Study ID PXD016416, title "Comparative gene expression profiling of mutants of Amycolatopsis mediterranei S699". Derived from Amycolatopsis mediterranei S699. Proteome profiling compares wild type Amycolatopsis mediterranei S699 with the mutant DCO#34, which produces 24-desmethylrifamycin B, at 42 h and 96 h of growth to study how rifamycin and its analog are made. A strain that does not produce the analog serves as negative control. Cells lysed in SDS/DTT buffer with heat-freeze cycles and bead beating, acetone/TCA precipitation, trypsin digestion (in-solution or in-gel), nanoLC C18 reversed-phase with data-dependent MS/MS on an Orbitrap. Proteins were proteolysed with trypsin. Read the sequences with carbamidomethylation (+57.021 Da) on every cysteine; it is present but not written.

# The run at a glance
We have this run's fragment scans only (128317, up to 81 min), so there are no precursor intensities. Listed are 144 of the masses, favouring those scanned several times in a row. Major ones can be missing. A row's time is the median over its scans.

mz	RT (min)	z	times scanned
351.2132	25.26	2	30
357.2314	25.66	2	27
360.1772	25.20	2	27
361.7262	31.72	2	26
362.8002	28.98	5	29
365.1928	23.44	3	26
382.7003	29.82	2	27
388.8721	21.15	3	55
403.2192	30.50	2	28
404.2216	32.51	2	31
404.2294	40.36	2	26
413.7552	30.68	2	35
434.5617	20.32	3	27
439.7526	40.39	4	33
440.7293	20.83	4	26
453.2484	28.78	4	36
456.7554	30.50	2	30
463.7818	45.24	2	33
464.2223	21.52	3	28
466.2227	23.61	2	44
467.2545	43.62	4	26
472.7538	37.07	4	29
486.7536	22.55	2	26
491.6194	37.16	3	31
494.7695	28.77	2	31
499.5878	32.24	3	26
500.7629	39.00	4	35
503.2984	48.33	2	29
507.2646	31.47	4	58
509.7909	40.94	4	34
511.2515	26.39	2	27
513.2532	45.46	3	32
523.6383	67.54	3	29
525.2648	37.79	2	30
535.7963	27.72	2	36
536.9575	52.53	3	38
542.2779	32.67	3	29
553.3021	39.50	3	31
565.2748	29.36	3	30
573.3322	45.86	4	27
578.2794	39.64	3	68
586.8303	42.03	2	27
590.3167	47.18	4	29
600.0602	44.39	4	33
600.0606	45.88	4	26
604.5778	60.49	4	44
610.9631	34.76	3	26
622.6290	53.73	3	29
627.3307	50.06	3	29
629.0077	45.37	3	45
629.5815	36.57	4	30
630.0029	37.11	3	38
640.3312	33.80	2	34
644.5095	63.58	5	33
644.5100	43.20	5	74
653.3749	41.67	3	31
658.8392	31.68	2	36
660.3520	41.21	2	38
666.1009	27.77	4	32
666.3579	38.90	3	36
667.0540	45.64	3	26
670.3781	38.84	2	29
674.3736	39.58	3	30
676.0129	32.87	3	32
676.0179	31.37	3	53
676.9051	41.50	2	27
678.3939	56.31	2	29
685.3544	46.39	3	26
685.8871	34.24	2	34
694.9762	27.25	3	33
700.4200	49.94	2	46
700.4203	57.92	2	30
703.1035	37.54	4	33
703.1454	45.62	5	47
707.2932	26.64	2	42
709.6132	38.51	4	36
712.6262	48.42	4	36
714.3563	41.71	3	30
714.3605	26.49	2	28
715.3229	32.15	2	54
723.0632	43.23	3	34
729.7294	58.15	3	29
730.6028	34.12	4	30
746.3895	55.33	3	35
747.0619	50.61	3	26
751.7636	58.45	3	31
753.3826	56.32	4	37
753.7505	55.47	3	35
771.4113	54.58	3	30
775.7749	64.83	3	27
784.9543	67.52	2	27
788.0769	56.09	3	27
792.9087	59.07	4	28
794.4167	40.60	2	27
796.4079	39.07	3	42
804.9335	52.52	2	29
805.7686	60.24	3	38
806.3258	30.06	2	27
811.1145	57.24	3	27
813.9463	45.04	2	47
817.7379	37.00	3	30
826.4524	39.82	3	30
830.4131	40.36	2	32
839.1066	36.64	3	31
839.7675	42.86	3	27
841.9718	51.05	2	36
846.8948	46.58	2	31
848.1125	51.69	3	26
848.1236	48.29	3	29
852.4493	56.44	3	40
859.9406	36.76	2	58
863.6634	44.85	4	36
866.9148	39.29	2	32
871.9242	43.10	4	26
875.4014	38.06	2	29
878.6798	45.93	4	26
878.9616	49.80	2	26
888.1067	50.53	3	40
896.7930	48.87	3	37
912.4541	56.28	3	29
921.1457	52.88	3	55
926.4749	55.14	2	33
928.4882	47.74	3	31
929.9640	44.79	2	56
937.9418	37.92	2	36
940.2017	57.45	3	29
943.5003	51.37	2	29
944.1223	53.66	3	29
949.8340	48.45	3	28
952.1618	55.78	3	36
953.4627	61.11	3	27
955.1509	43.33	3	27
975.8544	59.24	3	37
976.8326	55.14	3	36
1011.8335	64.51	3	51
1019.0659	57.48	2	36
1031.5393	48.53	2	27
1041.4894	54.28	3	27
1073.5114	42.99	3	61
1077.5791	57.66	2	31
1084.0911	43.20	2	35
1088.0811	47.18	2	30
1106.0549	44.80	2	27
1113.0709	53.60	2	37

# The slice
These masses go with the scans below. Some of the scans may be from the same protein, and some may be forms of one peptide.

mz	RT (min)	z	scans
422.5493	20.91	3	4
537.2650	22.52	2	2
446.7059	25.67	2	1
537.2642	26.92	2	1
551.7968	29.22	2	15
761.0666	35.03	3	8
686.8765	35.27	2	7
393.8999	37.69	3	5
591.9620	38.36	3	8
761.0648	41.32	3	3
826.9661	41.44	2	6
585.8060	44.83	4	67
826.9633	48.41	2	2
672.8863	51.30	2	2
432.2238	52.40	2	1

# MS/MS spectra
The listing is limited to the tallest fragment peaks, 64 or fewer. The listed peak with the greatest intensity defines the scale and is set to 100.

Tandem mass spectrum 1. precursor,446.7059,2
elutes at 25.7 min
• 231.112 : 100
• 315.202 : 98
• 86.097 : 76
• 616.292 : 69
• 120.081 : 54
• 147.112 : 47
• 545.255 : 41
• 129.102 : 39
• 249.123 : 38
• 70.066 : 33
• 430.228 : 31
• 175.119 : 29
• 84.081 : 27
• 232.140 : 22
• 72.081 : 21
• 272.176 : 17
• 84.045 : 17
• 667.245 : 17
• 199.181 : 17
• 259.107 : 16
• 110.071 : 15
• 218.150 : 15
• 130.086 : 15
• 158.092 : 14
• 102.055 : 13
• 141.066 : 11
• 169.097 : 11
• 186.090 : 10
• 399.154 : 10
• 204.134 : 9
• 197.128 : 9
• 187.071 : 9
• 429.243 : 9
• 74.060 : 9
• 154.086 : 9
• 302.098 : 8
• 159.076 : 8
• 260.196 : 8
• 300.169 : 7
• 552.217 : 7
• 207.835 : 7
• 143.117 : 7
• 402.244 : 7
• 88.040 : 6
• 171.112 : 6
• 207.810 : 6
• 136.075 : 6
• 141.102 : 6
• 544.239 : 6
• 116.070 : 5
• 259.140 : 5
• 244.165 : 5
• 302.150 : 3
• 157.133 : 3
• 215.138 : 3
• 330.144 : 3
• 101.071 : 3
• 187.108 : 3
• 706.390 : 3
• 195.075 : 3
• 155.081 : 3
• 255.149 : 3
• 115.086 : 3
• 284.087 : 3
ID: EFADDPAK, probability 0.99
Marked peaks: 70.066 -> imm P, 84.045 -> imm E-H2O, 84.081 -> imm K-NH3, 88.040 -> imm D, 102.055 -> a(1), 120.081 -> imm F, 129.102 -> y(1)-H2O, 130.086 -> y(1)-NH3, 141.102 -> internal PA-CO, 147.112 -> y(1), 159.076 -> internal AD-CO, 169.097 -> internal PA, 187.071 -> internal AD, 218.150 -> y(2), 249.123 -> a(2), 259.107 -> b(2)-H2O, 302.098 -> internal ADD, 315.202 -> y(3), 330.144 -> b(3)-H2O, 430.228 -> y(4), 545.255 -> y(5), 616.292 -> y(6)

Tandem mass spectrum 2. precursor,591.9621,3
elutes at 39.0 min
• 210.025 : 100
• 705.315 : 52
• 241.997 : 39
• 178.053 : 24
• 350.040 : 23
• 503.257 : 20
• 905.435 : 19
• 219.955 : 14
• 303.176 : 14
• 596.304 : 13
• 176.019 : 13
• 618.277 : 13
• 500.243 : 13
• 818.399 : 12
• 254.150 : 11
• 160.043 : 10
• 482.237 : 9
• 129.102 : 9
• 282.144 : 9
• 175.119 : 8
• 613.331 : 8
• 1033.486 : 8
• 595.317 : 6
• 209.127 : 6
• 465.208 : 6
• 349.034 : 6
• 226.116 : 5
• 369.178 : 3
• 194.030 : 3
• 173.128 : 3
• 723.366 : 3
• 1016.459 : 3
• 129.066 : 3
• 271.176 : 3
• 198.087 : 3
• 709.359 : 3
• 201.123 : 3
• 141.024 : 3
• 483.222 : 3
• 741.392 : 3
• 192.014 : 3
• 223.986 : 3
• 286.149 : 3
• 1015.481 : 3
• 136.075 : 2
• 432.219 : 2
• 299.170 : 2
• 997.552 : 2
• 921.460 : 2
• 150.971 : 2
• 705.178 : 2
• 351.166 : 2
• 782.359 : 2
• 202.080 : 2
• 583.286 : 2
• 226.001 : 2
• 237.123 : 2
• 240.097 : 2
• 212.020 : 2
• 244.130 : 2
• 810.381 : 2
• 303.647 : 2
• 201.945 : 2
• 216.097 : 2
ID: no peptide assigned

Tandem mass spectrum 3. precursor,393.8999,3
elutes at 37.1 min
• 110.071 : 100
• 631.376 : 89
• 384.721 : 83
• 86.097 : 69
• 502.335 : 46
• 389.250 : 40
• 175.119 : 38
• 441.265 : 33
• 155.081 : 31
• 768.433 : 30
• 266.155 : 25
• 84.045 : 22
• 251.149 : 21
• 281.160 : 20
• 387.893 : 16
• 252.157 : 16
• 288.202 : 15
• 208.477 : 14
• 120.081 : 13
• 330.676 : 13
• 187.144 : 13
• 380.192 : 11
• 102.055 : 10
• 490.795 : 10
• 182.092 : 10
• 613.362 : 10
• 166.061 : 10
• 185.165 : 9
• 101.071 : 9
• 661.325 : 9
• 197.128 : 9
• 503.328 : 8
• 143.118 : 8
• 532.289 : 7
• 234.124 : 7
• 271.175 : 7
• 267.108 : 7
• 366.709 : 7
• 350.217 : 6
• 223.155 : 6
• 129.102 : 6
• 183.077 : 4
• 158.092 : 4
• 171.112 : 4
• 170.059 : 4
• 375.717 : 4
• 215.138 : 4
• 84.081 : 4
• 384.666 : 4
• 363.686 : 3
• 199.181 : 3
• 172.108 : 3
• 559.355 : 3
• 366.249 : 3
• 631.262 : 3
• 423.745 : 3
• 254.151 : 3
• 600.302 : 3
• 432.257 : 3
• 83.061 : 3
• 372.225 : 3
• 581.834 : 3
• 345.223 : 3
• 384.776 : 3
ID: QAVLHELTLR, probability 0.99
Marked peaks: 84.045 -> imm E-H2O, 86.097 -> imm L/I, 101.071 -> a(1), 102.055 -> imm E, 110.071 -> imm H, 143.118 -> internal AV-CO, 158.092 -> y(1)-NH3, 171.112 -> internal AV, 172.108 -> a(2), 175.119 -> y(1), 182.092 -> b(2)-H2O, 183.077 -> b(2)-NH3, 187.144 -> internal LT-CO, 197.128 -> internal LT-H2O, 215.138 -> internal LT, 223.155 -> internal LH-CO, 251.149 -> internal LH, 266.155 -> b(5)-H2O^2, 267.108 -> internal HE, 271.175 -> a(3), 281.160 -> b(3)-H2O, 288.202 -> y(2), 330.676 -> b(6)-H2O^2, 350.217 -> internal VLH, 372.225 -> y(3)-NH3, 375.717 -> y(6)-H2O^2, 380.192 -> internal LHE, 384.721 -> y(6)^2, 387.893 -> parent-H2O^3, 389.250 -> y(3), 432.257 -> y(7)-H2O^2, 441.265 -> y(7)^2, 490.795 -> y(8)^2, 502.335 -> y(4), 532.289 -> b(5)-NH3, 613.362 -> y(5)-H2O, 631.376 -> y(5), 661.325 -> b(6)-NH3, 768.433 -> y(6)

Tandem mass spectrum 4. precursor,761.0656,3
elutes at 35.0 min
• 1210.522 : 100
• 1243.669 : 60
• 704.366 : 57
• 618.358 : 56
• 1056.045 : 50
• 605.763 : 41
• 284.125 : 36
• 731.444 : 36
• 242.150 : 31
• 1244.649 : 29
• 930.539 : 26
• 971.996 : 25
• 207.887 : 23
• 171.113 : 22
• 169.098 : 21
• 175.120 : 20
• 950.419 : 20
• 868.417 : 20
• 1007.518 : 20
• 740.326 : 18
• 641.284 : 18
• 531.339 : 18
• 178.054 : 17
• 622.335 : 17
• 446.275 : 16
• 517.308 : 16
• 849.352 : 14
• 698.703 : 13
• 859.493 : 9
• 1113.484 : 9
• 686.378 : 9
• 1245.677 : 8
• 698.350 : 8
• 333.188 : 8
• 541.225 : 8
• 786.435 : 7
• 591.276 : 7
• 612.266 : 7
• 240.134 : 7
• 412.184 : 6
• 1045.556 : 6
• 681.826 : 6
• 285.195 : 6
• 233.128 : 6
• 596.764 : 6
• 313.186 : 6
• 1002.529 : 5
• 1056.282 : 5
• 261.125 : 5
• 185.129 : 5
ID: AVPADQEAQKPTDAQLTAIGTR, probability 0.99
Marked peaks: 171.113 -> b(2), 175.120 -> y(1), 242.150 -> internal AIG, 284.125 -> internal PAD, 313.186 -> internal AQL, 333.188 -> y(3), 412.184 -> internal PADQ, 446.275 -> y(4), 517.308 -> y(5), 541.225 -> internal PADQE, 612.266 -> internal PADQEA, 618.358 -> y(6), 622.335 -> y(12)^2, 686.378 -> y(13)^2, 704.366 -> y(20)^3, 731.444 -> y(7), 859.493 -> y(8), 930.539 -> y(9), 971.996 -> y(18)^2, 1007.518 -> y(19)^2, 1045.556 -> y(10), 1056.045 -> y(20)^2, 1243.669 -> y(12)

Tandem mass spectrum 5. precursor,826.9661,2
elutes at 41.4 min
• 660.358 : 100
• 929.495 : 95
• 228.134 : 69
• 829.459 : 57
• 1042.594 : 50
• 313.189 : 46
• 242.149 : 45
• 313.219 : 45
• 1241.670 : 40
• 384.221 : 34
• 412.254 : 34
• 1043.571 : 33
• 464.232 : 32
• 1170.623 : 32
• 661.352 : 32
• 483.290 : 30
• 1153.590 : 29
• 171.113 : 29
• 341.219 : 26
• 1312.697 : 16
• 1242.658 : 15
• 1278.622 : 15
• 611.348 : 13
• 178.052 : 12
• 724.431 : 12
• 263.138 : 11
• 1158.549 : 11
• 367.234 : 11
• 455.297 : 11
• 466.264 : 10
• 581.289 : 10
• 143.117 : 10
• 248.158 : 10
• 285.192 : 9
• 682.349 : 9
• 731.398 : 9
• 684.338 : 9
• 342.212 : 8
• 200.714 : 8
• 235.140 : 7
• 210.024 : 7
ID: VAGLAAQLTPAPVTDTK, probability 0.99
Marked peaks: 143.117 -> a(2), 171.113 -> b(2), 228.134 -> b(3), 242.149 -> internal QL, 248.158 -> y(2), 341.219 -> b(4), 384.221 -> internal LAAQ, 412.254 -> b(5), 455.297 -> a(6), 464.232 -> y(4), 466.264 -> internal PAPVT, 483.290 -> b(6), 581.289 -> internal PAPVTD, 611.348 -> b(7), 660.358 -> y(6), 724.431 -> b(8), 731.398 -> y(7), 929.495 -> y(9), 1042.594 -> y(10), 1153.590 -> y(11)-NH3, 1170.623 -> y(11), 1241.670 -> y(12), 1312.697 -> y(13)

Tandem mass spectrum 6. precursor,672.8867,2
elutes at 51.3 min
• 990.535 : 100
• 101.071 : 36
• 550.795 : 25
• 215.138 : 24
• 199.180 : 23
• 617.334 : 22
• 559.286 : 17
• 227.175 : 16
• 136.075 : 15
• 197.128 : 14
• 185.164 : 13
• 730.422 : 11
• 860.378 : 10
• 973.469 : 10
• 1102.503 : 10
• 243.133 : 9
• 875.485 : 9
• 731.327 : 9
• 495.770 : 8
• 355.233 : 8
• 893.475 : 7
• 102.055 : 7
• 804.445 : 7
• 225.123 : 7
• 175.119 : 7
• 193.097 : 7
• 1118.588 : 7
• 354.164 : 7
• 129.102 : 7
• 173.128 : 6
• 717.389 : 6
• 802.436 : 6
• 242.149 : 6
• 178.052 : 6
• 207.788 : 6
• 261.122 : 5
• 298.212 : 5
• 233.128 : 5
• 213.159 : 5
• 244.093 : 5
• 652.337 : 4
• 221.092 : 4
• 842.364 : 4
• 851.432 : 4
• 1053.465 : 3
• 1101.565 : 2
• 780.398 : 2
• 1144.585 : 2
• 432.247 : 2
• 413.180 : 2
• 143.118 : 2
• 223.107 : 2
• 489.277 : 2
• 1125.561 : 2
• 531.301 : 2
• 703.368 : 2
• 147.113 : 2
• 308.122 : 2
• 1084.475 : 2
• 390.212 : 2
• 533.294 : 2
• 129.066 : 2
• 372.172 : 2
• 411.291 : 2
ID: LLQPYLGQSGLR, probability 0.99
Marked peaks: 101.071 -> imm Q, 136.075 -> imm Y, 175.119 -> y(1), 199.180 -> a(2), 227.175 -> b(2), 233.128 -> internal PY-CO, 242.149 -> internal LQ, 261.122 -> internal PY, 355.233 -> b(3), 495.770 -> y(9)^2, 550.795 -> y(10)-H2O^2, 559.286 -> internal PYLGQ, 617.334 -> y(6), 730.422 -> y(7), 893.475 -> y(8), 990.535 -> y(9), 1101.565 -> y(10)-NH3, 1118.588 -> y(10)
Looks chimeric with: VTHDLTQEEIAQYVGASR [z=3] - 489.277 -> y(5), 652.337 -> y(6), 780.398 -> y(7), 851.432 -> y(8)

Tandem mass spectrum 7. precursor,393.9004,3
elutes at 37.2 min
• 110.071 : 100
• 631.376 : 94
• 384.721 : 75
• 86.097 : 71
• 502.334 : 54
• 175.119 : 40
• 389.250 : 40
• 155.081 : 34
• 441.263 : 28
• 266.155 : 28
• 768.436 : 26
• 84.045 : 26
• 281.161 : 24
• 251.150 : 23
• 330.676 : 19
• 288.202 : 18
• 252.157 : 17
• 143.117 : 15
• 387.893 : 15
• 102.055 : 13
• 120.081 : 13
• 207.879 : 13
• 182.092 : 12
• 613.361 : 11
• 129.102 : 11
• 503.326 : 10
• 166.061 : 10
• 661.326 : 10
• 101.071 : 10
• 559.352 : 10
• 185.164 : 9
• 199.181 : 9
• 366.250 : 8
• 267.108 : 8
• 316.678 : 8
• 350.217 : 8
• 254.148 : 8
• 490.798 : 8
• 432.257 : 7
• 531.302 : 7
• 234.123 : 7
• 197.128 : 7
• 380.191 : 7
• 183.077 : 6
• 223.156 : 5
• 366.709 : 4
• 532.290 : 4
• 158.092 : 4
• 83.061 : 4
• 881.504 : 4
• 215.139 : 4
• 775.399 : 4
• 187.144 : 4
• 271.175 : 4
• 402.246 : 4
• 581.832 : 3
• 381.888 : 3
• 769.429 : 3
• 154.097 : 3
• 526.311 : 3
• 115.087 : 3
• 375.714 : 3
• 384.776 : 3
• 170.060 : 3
Same precursor as scan 3 and at about the same time. Shared peaks include that scan's y(2), y(3), y(4), y(5), y(6), y(6)^2, y(7)^2 and y(8)^2.
ID: QAVLHELTLR, probability 0.99
Marked peaks: 84.045 -> imm E-H2O, 86.097 -> imm L/I, 101.071 -> a(1), 102.055 -> imm E, 110.071 -> imm H, 158.092 -> y(1)-NH3, 175.119 -> y(1), 182.092 -> b(2)-H2O, 183.077 -> b(2)-NH3, 187.144 -> internal LT-CO, 197.128 -> internal LT-H2O, 215.139 -> internal LT, 223.156 -> internal LH-CO, 251.150 -> internal LH, 266.155 -> b(5)-H2O^2, 267.108 -> internal HE, 271.175 -> a(3), 281.161 -> b(3)-H2O, 288.202 -> y(2), 330.676 -> b(6)-H2O^2, 350.217 -> internal VLH, 375.714 -> y(6)-H2O^2, 380.191 -> internal LHE, 384.721 -> y(6)^2, 387.893 -> parent-H2O^3, 389.250 -> y(3), 432.257 -> y(7)-H2O^2, 441.263 -> y(7)^2, 490.798 -> y(8)^2, 502.334 -> y(4), 526.311 -> y(9)^2, 531.302 -> b(5)-H2O, 532.290 -> b(5)-NH3, 613.361 -> y(5)-H2O, 631.376 -> y(5), 661.326 -> b(6)-NH3, 768.436 -> y(6)

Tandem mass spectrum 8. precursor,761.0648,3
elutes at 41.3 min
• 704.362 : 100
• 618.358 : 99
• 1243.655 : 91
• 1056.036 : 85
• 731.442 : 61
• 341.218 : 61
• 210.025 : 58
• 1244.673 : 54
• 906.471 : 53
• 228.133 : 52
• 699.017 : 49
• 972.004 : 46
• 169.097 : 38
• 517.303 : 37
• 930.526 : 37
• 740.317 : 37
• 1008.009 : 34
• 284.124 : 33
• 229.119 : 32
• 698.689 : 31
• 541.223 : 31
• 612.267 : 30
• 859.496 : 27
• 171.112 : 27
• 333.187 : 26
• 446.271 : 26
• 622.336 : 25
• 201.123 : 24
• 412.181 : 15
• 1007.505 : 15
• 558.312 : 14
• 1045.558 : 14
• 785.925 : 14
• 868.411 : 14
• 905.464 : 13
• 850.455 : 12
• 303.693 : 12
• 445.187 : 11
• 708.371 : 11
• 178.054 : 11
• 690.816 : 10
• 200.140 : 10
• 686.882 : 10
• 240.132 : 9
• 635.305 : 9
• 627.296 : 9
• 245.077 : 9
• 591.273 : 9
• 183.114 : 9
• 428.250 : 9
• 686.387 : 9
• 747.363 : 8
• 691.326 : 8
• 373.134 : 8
The same precursor as scan 4, but 6 min later. The peaks in common include scan 4's y(10), y(12), y(12)^2, y(13)^2, y(18)^2, y(19)^2, y(20)^2 and y(20)^3.
ID: AVPADQEAQKPTDAQLTAIGTR, probability 0.99
Marked peaks: 169.097 -> internal PA, 171.112 -> b(2), 284.124 -> internal PAD, 333.187 -> y(3), 373.134 -> internal DQE, 412.181 -> internal PADQ, 446.271 -> y(4), 517.303 -> y(5), 541.223 -> internal PADQE, 618.358 -> y(6), 622.336 -> y(12)^2, 686.387 -> y(13)^2, 704.362 -> y(20)^3, 731.442 -> y(7), 785.925 -> y(15)^2, 850.455 -> y(16)^2, 859.496 -> y(8), 905.464 -> y(17)-H2O^2, 930.526 -> y(9), 972.004 -> y(18)^2, 1007.505 -> y(19)^2, 1008.009 -> y(19)^2 13C, 1045.558 -> y(10), 1056.036 -> y(20)^2, 1243.655 -> y(12)

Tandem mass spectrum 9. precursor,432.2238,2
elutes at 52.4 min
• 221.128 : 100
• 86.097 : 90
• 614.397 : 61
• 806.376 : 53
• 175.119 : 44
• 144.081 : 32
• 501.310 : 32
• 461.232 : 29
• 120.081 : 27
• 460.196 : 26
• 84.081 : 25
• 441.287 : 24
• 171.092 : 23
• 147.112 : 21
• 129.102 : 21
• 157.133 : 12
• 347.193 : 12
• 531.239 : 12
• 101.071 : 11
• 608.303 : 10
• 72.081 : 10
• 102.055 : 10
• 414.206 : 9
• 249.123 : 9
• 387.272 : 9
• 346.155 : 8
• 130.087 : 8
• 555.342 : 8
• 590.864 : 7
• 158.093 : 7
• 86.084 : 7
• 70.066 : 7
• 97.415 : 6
ID: unknown

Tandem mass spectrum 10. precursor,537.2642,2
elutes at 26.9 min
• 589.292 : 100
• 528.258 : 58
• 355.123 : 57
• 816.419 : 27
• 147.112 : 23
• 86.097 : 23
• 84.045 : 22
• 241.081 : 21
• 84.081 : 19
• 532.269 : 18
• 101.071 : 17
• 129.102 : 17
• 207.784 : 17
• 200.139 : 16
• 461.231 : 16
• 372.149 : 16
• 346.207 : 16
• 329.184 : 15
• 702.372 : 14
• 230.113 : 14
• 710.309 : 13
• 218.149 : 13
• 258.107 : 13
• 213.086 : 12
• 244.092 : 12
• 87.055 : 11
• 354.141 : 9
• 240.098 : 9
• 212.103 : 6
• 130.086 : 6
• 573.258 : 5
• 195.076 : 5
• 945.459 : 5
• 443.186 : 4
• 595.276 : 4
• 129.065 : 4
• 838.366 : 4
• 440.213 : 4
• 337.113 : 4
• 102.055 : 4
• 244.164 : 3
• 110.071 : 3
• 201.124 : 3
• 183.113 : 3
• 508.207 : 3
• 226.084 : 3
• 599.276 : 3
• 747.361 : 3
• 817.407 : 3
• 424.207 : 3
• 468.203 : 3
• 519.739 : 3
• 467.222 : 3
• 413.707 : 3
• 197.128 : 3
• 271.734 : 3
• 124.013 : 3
ID: QENLGADQAK, probability 0.99
Marked peaks: 84.045 -> imm E-H2O, 84.081 -> imm K-NH3, 86.097 -> imm L/I, 87.055 -> imm N, 101.071 -> a(1), 102.055 -> imm E, 129.065 -> internal GA, 129.102 -> y(1)-H2O, 130.086 -> y(1)-NH3, 147.112 -> y(1), 200.139 -> y(2)-H2O, 201.124 -> y(2)-NH3, 218.149 -> y(2), 230.113 -> a(2), 240.098 -> b(2)-H2O, 241.081 -> b(2)-NH3, 244.092 -> internal EN, 258.107 -> b(2), 329.184 -> y(3)-NH3, 346.207 -> y(3), 354.141 -> b(3)-H2O, 355.123 -> b(3)-NH3, 372.149 -> b(3), 461.231 -> y(4), 467.222 -> b(4)-H2O, 468.203 -> b(4)-NH3, 528.258 -> parent-H2O^2, 532.269 -> y(5), 589.292 -> y(6), 595.276 -> b(6)-H2O, 702.372 -> y(7), 710.309 -> b(7)-H2O, 816.419 -> y(8), 838.366 -> b(8)-H2O, 945.459 -> y(9)

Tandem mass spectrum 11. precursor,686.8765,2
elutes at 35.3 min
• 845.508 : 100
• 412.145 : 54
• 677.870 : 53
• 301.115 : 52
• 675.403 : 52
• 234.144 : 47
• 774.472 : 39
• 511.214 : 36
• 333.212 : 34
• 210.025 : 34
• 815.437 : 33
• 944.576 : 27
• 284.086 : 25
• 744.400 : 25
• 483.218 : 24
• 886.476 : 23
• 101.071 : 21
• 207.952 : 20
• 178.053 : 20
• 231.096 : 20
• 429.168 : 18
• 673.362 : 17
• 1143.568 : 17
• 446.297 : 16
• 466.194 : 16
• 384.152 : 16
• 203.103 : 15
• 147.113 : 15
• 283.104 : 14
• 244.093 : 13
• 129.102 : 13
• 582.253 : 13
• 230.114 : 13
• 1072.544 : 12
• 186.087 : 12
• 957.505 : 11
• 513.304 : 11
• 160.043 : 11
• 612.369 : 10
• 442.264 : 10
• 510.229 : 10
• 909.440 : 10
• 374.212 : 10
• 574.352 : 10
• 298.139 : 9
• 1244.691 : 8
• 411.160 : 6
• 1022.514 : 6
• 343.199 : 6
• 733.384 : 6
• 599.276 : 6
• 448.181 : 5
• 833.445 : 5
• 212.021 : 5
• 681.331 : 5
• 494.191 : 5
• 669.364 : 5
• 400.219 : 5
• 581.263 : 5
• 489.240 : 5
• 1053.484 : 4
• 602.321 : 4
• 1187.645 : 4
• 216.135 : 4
ID: QGDQVAVTQIVSK, probability 0.99
Marked peaks: 101.071 -> a(1), 129.102 -> y(1)-H2O, 147.113 -> y(1), 186.087 -> b(2), 216.135 -> y(2)-H2O, 230.114 -> internal TQ, 234.144 -> y(2), 244.093 -> internal DQ, 283.104 -> b(3)-H2O, 284.086 -> b(3)-NH3, 301.115 -> b(3), 333.212 -> y(3), 343.199 -> internal TQI, 400.219 -> internal AVTQ, 411.160 -> b(4)-H2O, 412.145 -> b(4)-NH3, 429.168 -> b(4), 442.264 -> internal VTQI, 446.297 -> y(4), 510.229 -> b(5)-H2O, 511.214 -> b(5)-NH3, 574.352 -> y(5), 581.263 -> b(6)-H2O, 582.253 -> b(6)-NH3, 599.276 -> b(6), 675.403 -> y(6), 677.870 -> parent-H2O^2, 774.472 -> y(7), 845.508 -> y(8), 909.440 -> b(9)-H2O, 944.576 -> y(9), 1022.514 -> b(10)-H2O, 1187.645 -> y(11), 1244.691 -> y(12)

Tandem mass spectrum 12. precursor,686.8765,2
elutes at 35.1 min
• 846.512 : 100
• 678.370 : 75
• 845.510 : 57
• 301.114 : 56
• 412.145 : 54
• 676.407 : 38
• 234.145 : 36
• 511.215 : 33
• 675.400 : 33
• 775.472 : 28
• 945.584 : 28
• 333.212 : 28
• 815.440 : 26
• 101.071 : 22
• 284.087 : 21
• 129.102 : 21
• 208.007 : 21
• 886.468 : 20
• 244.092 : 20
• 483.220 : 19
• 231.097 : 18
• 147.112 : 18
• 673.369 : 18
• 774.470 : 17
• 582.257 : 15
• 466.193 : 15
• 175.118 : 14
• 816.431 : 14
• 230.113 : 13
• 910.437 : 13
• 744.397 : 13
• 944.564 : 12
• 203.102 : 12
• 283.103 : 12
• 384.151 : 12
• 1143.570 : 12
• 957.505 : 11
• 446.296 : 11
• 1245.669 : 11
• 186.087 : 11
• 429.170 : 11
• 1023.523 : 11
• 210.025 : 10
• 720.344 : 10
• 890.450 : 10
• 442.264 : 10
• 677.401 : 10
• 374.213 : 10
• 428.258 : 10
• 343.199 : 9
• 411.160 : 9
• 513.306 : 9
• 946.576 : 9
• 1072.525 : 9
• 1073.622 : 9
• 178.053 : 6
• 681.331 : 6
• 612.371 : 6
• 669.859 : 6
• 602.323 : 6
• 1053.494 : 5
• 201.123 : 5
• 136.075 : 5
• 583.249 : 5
Same precursor as scan 11 and at about the same time. Recurring here: scan 11's b(4), y(1), y(2), y(3), y(4), y(6), y(7) and y(8).
ID: QGDQVAVTQIVSK, probability 0.99
Marked peaks: 101.071 -> a(1), 129.102 -> y(1)-H2O, 147.112 -> y(1), 186.087 -> b(2), 201.123 -> internal VT, 230.113 -> internal TQ, 234.145 -> y(2), 244.092 -> internal DQ, 283.103 -> b(3)-H2O, 284.087 -> b(3)-NH3, 301.114 -> b(3), 333.212 -> y(3), 343.199 -> internal TQI, 411.160 -> b(4)-H2O, 412.145 -> b(4)-NH3, 429.170 -> b(4), 442.264 -> internal VTQI, 446.296 -> y(4), 511.215 -> b(5)-NH3, 675.400 -> y(6), 774.470 -> y(7), 845.510 -> y(8)

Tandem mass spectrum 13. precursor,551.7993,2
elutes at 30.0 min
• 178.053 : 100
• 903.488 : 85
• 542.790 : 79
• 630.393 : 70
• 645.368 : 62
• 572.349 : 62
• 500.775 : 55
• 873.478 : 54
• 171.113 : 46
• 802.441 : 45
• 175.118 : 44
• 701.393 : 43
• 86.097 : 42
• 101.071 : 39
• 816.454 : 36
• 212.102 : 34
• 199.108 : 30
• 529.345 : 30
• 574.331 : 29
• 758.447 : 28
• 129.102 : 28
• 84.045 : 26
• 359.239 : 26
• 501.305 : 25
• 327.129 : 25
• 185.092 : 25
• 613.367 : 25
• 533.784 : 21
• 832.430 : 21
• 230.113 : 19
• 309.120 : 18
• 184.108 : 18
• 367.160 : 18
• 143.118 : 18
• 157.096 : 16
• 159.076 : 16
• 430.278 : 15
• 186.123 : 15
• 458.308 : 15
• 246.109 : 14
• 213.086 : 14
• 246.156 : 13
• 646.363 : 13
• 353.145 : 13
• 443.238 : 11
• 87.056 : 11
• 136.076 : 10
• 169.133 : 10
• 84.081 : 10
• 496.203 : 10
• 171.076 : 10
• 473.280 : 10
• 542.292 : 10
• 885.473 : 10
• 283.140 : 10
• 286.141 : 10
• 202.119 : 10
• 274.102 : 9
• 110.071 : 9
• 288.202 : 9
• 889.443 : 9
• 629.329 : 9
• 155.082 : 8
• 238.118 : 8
ID: QTATEAAAALR, probability 0.99
Marked peaks: 84.045 -> imm E-H2O, 86.097 -> imm L/I, 101.071 -> a(1), 175.118 -> y(1), 202.119 -> a(2), 212.102 -> b(2)-H2O, 213.086 -> b(2)-NH3, 230.113 -> b(2), 283.140 -> b(3)-H2O, 288.202 -> y(2), 359.239 -> y(3), 430.278 -> y(4), 542.790 -> parent-H2O^2, 572.349 -> y(6), 701.393 -> y(7), 802.441 -> y(8), 873.478 -> y(9)
Looks chimeric with: ESQIATLNAR [z=2] - 246.156 -> y(2), 473.280 -> y(4), 574.331 -> y(5), 645.368 -> y(6), 758.447 -> y(7)

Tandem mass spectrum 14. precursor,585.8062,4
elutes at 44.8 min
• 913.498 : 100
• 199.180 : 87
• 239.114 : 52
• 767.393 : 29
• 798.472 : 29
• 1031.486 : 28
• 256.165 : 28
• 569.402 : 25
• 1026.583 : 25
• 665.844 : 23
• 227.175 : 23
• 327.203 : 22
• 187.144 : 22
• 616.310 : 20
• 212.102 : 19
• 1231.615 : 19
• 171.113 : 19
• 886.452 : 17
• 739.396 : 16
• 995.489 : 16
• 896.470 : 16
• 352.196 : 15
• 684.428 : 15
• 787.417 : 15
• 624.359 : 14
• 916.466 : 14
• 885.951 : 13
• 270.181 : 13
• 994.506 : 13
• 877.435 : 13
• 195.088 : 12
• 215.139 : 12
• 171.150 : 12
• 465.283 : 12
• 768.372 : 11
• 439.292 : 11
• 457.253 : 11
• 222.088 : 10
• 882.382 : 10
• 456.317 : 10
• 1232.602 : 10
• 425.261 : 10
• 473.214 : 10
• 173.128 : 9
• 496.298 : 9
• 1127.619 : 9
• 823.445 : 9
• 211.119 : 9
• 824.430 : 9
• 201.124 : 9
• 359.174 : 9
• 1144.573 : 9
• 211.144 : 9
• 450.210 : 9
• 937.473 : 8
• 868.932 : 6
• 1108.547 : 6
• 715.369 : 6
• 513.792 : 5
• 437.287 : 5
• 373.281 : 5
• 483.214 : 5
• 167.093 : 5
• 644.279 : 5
ID: no reliable match

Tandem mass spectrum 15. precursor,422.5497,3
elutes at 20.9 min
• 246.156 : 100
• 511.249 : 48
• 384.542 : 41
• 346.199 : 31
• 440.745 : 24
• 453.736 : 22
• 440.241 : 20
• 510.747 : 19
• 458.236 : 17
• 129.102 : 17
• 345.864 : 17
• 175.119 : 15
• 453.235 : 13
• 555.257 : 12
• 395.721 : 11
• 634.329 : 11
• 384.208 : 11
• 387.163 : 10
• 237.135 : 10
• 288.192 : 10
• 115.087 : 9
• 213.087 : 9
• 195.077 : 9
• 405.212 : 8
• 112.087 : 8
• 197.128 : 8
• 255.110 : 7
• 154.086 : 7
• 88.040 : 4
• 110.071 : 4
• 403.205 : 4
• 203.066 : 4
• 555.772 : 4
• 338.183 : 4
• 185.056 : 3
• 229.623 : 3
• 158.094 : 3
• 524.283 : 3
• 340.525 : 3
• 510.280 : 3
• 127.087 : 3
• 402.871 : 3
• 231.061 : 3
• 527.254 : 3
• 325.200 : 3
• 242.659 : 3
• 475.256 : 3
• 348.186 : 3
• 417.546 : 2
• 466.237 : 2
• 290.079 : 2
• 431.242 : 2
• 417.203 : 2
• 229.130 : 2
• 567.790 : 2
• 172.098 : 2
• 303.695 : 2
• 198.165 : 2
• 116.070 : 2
ID: no peptide assigned

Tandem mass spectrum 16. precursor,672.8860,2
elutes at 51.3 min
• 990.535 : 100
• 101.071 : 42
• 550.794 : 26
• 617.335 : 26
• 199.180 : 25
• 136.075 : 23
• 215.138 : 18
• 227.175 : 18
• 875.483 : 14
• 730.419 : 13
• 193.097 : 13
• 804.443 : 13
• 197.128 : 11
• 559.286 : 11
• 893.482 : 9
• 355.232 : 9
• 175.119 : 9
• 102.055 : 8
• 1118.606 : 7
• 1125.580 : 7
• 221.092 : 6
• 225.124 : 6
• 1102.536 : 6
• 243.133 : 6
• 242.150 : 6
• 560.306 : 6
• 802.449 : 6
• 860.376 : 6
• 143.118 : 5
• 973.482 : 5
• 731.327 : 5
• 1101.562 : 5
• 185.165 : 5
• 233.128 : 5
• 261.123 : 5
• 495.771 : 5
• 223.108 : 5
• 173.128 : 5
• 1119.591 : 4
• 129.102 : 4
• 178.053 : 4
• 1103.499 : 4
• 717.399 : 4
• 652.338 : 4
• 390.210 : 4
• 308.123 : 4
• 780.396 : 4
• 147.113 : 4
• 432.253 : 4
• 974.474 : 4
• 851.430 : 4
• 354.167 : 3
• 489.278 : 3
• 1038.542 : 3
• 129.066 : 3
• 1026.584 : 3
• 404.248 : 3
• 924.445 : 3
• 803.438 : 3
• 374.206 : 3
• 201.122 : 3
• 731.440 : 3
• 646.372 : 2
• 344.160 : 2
Same precursor as scan 6 and at about the same time. Recurring here: scan 6's b(2), b(3), y(1), y(6), y(7), y(8), y(9) and y(9)^2.
ID: LLQPYLGQSGLR, probability 0.99
Marked peaks: 101.071 -> imm Q, 136.075 -> imm Y, 175.119 -> y(1), 199.180 -> a(2), 227.175 -> b(2), 233.128 -> internal PY-CO, 242.150 -> internal LQ, 261.123 -> internal PY, 355.232 -> b(3), 374.206 -> internal PYL, 432.253 -> y(4), 495.771 -> y(9)^2, 550.794 -> y(10)-H2O^2, 559.286 -> internal PYLGQ, 617.335 -> y(6), 730.419 -> y(7), 893.482 -> y(8), 990.535 -> y(9), 1101.562 -> y(10)-NH3
Looks chimeric with: VTHDLTQEEIAQYVGASR [z=3] - 201.122 -> b(2), 390.210 -> y(4), 489.278 -> y(5), 652.338 -> y(6), 780.396 -> y(7), 851.430 -> y(8), 924.445 -> b(8)

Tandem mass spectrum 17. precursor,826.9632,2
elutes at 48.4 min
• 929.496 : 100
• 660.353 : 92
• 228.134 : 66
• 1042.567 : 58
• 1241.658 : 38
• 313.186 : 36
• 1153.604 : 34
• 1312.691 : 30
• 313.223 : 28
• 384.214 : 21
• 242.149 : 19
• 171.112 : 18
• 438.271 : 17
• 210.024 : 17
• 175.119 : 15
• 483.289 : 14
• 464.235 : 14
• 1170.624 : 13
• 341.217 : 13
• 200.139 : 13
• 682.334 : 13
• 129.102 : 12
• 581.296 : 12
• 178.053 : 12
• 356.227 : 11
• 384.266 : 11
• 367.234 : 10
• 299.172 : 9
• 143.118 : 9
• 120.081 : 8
Same precursor as scan 5, but 7 min later. Shared peaks include scan 5's b(4), b(6), y(4), y(6), y(9), y(11), y(12) and y(13).
ID: VAGLAAQLTPAPVTDTK, probability 0.99
Marked peaks: 129.102 -> y(1)-H2O, 143.118 -> a(2), 171.112 -> b(2), 200.139 -> a(3), 228.134 -> b(3), 242.149 -> internal QL, 313.186 -> internal AQL, 313.223 -> a(4), 341.217 -> b(4), 464.235 -> y(4), 483.289 -> b(6), 660.353 -> y(6), 929.496 -> y(9), 1042.567 -> y(10), 1153.604 -> y(11)-NH3, 1170.624 -> y(11), 1241.658 -> y(12), 1312.691 -> y(13)

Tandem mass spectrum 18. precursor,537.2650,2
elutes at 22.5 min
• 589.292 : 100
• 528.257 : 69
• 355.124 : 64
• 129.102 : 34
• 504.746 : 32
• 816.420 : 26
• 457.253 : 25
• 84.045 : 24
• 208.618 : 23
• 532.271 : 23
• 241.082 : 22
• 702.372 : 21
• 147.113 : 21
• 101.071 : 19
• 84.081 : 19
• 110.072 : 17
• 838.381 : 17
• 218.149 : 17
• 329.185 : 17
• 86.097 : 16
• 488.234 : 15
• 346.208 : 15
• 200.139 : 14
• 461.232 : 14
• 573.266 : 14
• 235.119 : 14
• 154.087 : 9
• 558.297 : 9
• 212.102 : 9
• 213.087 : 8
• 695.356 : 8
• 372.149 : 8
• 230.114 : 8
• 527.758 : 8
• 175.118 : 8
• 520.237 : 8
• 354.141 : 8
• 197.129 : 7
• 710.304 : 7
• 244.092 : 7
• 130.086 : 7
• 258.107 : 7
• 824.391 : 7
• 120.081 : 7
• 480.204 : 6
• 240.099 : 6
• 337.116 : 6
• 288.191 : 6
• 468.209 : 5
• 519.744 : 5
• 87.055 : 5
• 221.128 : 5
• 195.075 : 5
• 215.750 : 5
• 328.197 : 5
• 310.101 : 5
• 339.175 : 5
Same precursor as scan 10, but 4 min earlier. Recurring here: that scan's y(1), y(2), y(3), y(4), y(5), y(6), y(7) and y(8).
ID: QENLGADQAK, probability 0.99
Marked peaks: 84.045 -> imm E-H2O, 84.081 -> imm K-NH3, 86.097 -> imm L/I, 87.055 -> imm N, 101.071 -> a(1), 129.102 -> y(1)-H2O, 130.086 -> y(1)-NH3, 147.113 -> y(1), 200.139 -> y(2)-H2O, 218.149 -> y(2), 230.114 -> a(2), 240.099 -> b(2)-H2O, 241.082 -> b(2)-NH3, 244.092 -> internal EN, 258.107 -> b(2), 328.197 -> y(3)-H2O, 329.185 -> y(3)-NH3, 346.208 -> y(3), 354.141 -> b(3)-H2O, 355.124 -> b(3)-NH3, 372.149 -> b(3), 461.232 -> y(4), 468.209 -> b(4)-NH3, 528.257 -> parent-H2O^2, 532.271 -> y(5), 589.292 -> y(6), 702.372 -> y(7), 710.304 -> b(7)-H2O, 816.420 -> y(8)

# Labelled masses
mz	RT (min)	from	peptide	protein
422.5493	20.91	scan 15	no label	-
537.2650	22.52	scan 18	QENLGADQAK	SurA-like protein (A0A9R0P5Y0)
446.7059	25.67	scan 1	EFADDPAK	SurA-like protein (A0A9R0P5Y0)
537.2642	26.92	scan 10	QENLGADQAK	SurA-like protein (A0A9R0P5Y0)
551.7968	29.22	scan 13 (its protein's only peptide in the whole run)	QTATEAAAALR	Uncharacterized protein (A0A9R0P2B5) (rests on one peptide)
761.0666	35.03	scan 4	AVPADQEAQKPTDAQLTAIGTR	SurA-like protein (A0A9R0P5Y0)
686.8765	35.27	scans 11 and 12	QGDQVAVTQIVSK	SurA-like protein (A0A9R0P5Y0)
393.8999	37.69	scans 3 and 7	QAVLHELTLR	SurA-like protein (A0A9R0P5Y0)
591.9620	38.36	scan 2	no label	-
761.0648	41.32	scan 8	AVPADQEAQKPTDAQLTAIGTR	SurA-like protein (A0A9R0P5Y0)
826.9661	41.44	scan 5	VAGLAAQLTPAPVTDTK	SurA-like protein (A0A9R0P5Y0)
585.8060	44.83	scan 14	no label	-
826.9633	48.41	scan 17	VAGLAAQLTPAPVTDTK	SurA-like protein (A0A9R0P5Y0)
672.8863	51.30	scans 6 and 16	LLQPYLGQSGLR	SurA-like protein (A0A9R0P5Y0)
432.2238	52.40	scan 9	no label	-

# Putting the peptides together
- Scans 1, 3, 4, 5, 6, 7, 8, 10, 11, 12, 16, 17 and 18: 7 peptides of SurA-like protein (RAM_42195, A0A9R0P5Y0). These scans cover residues 79-88, 92-131, 185-192 and 274-307 of its 344 residues.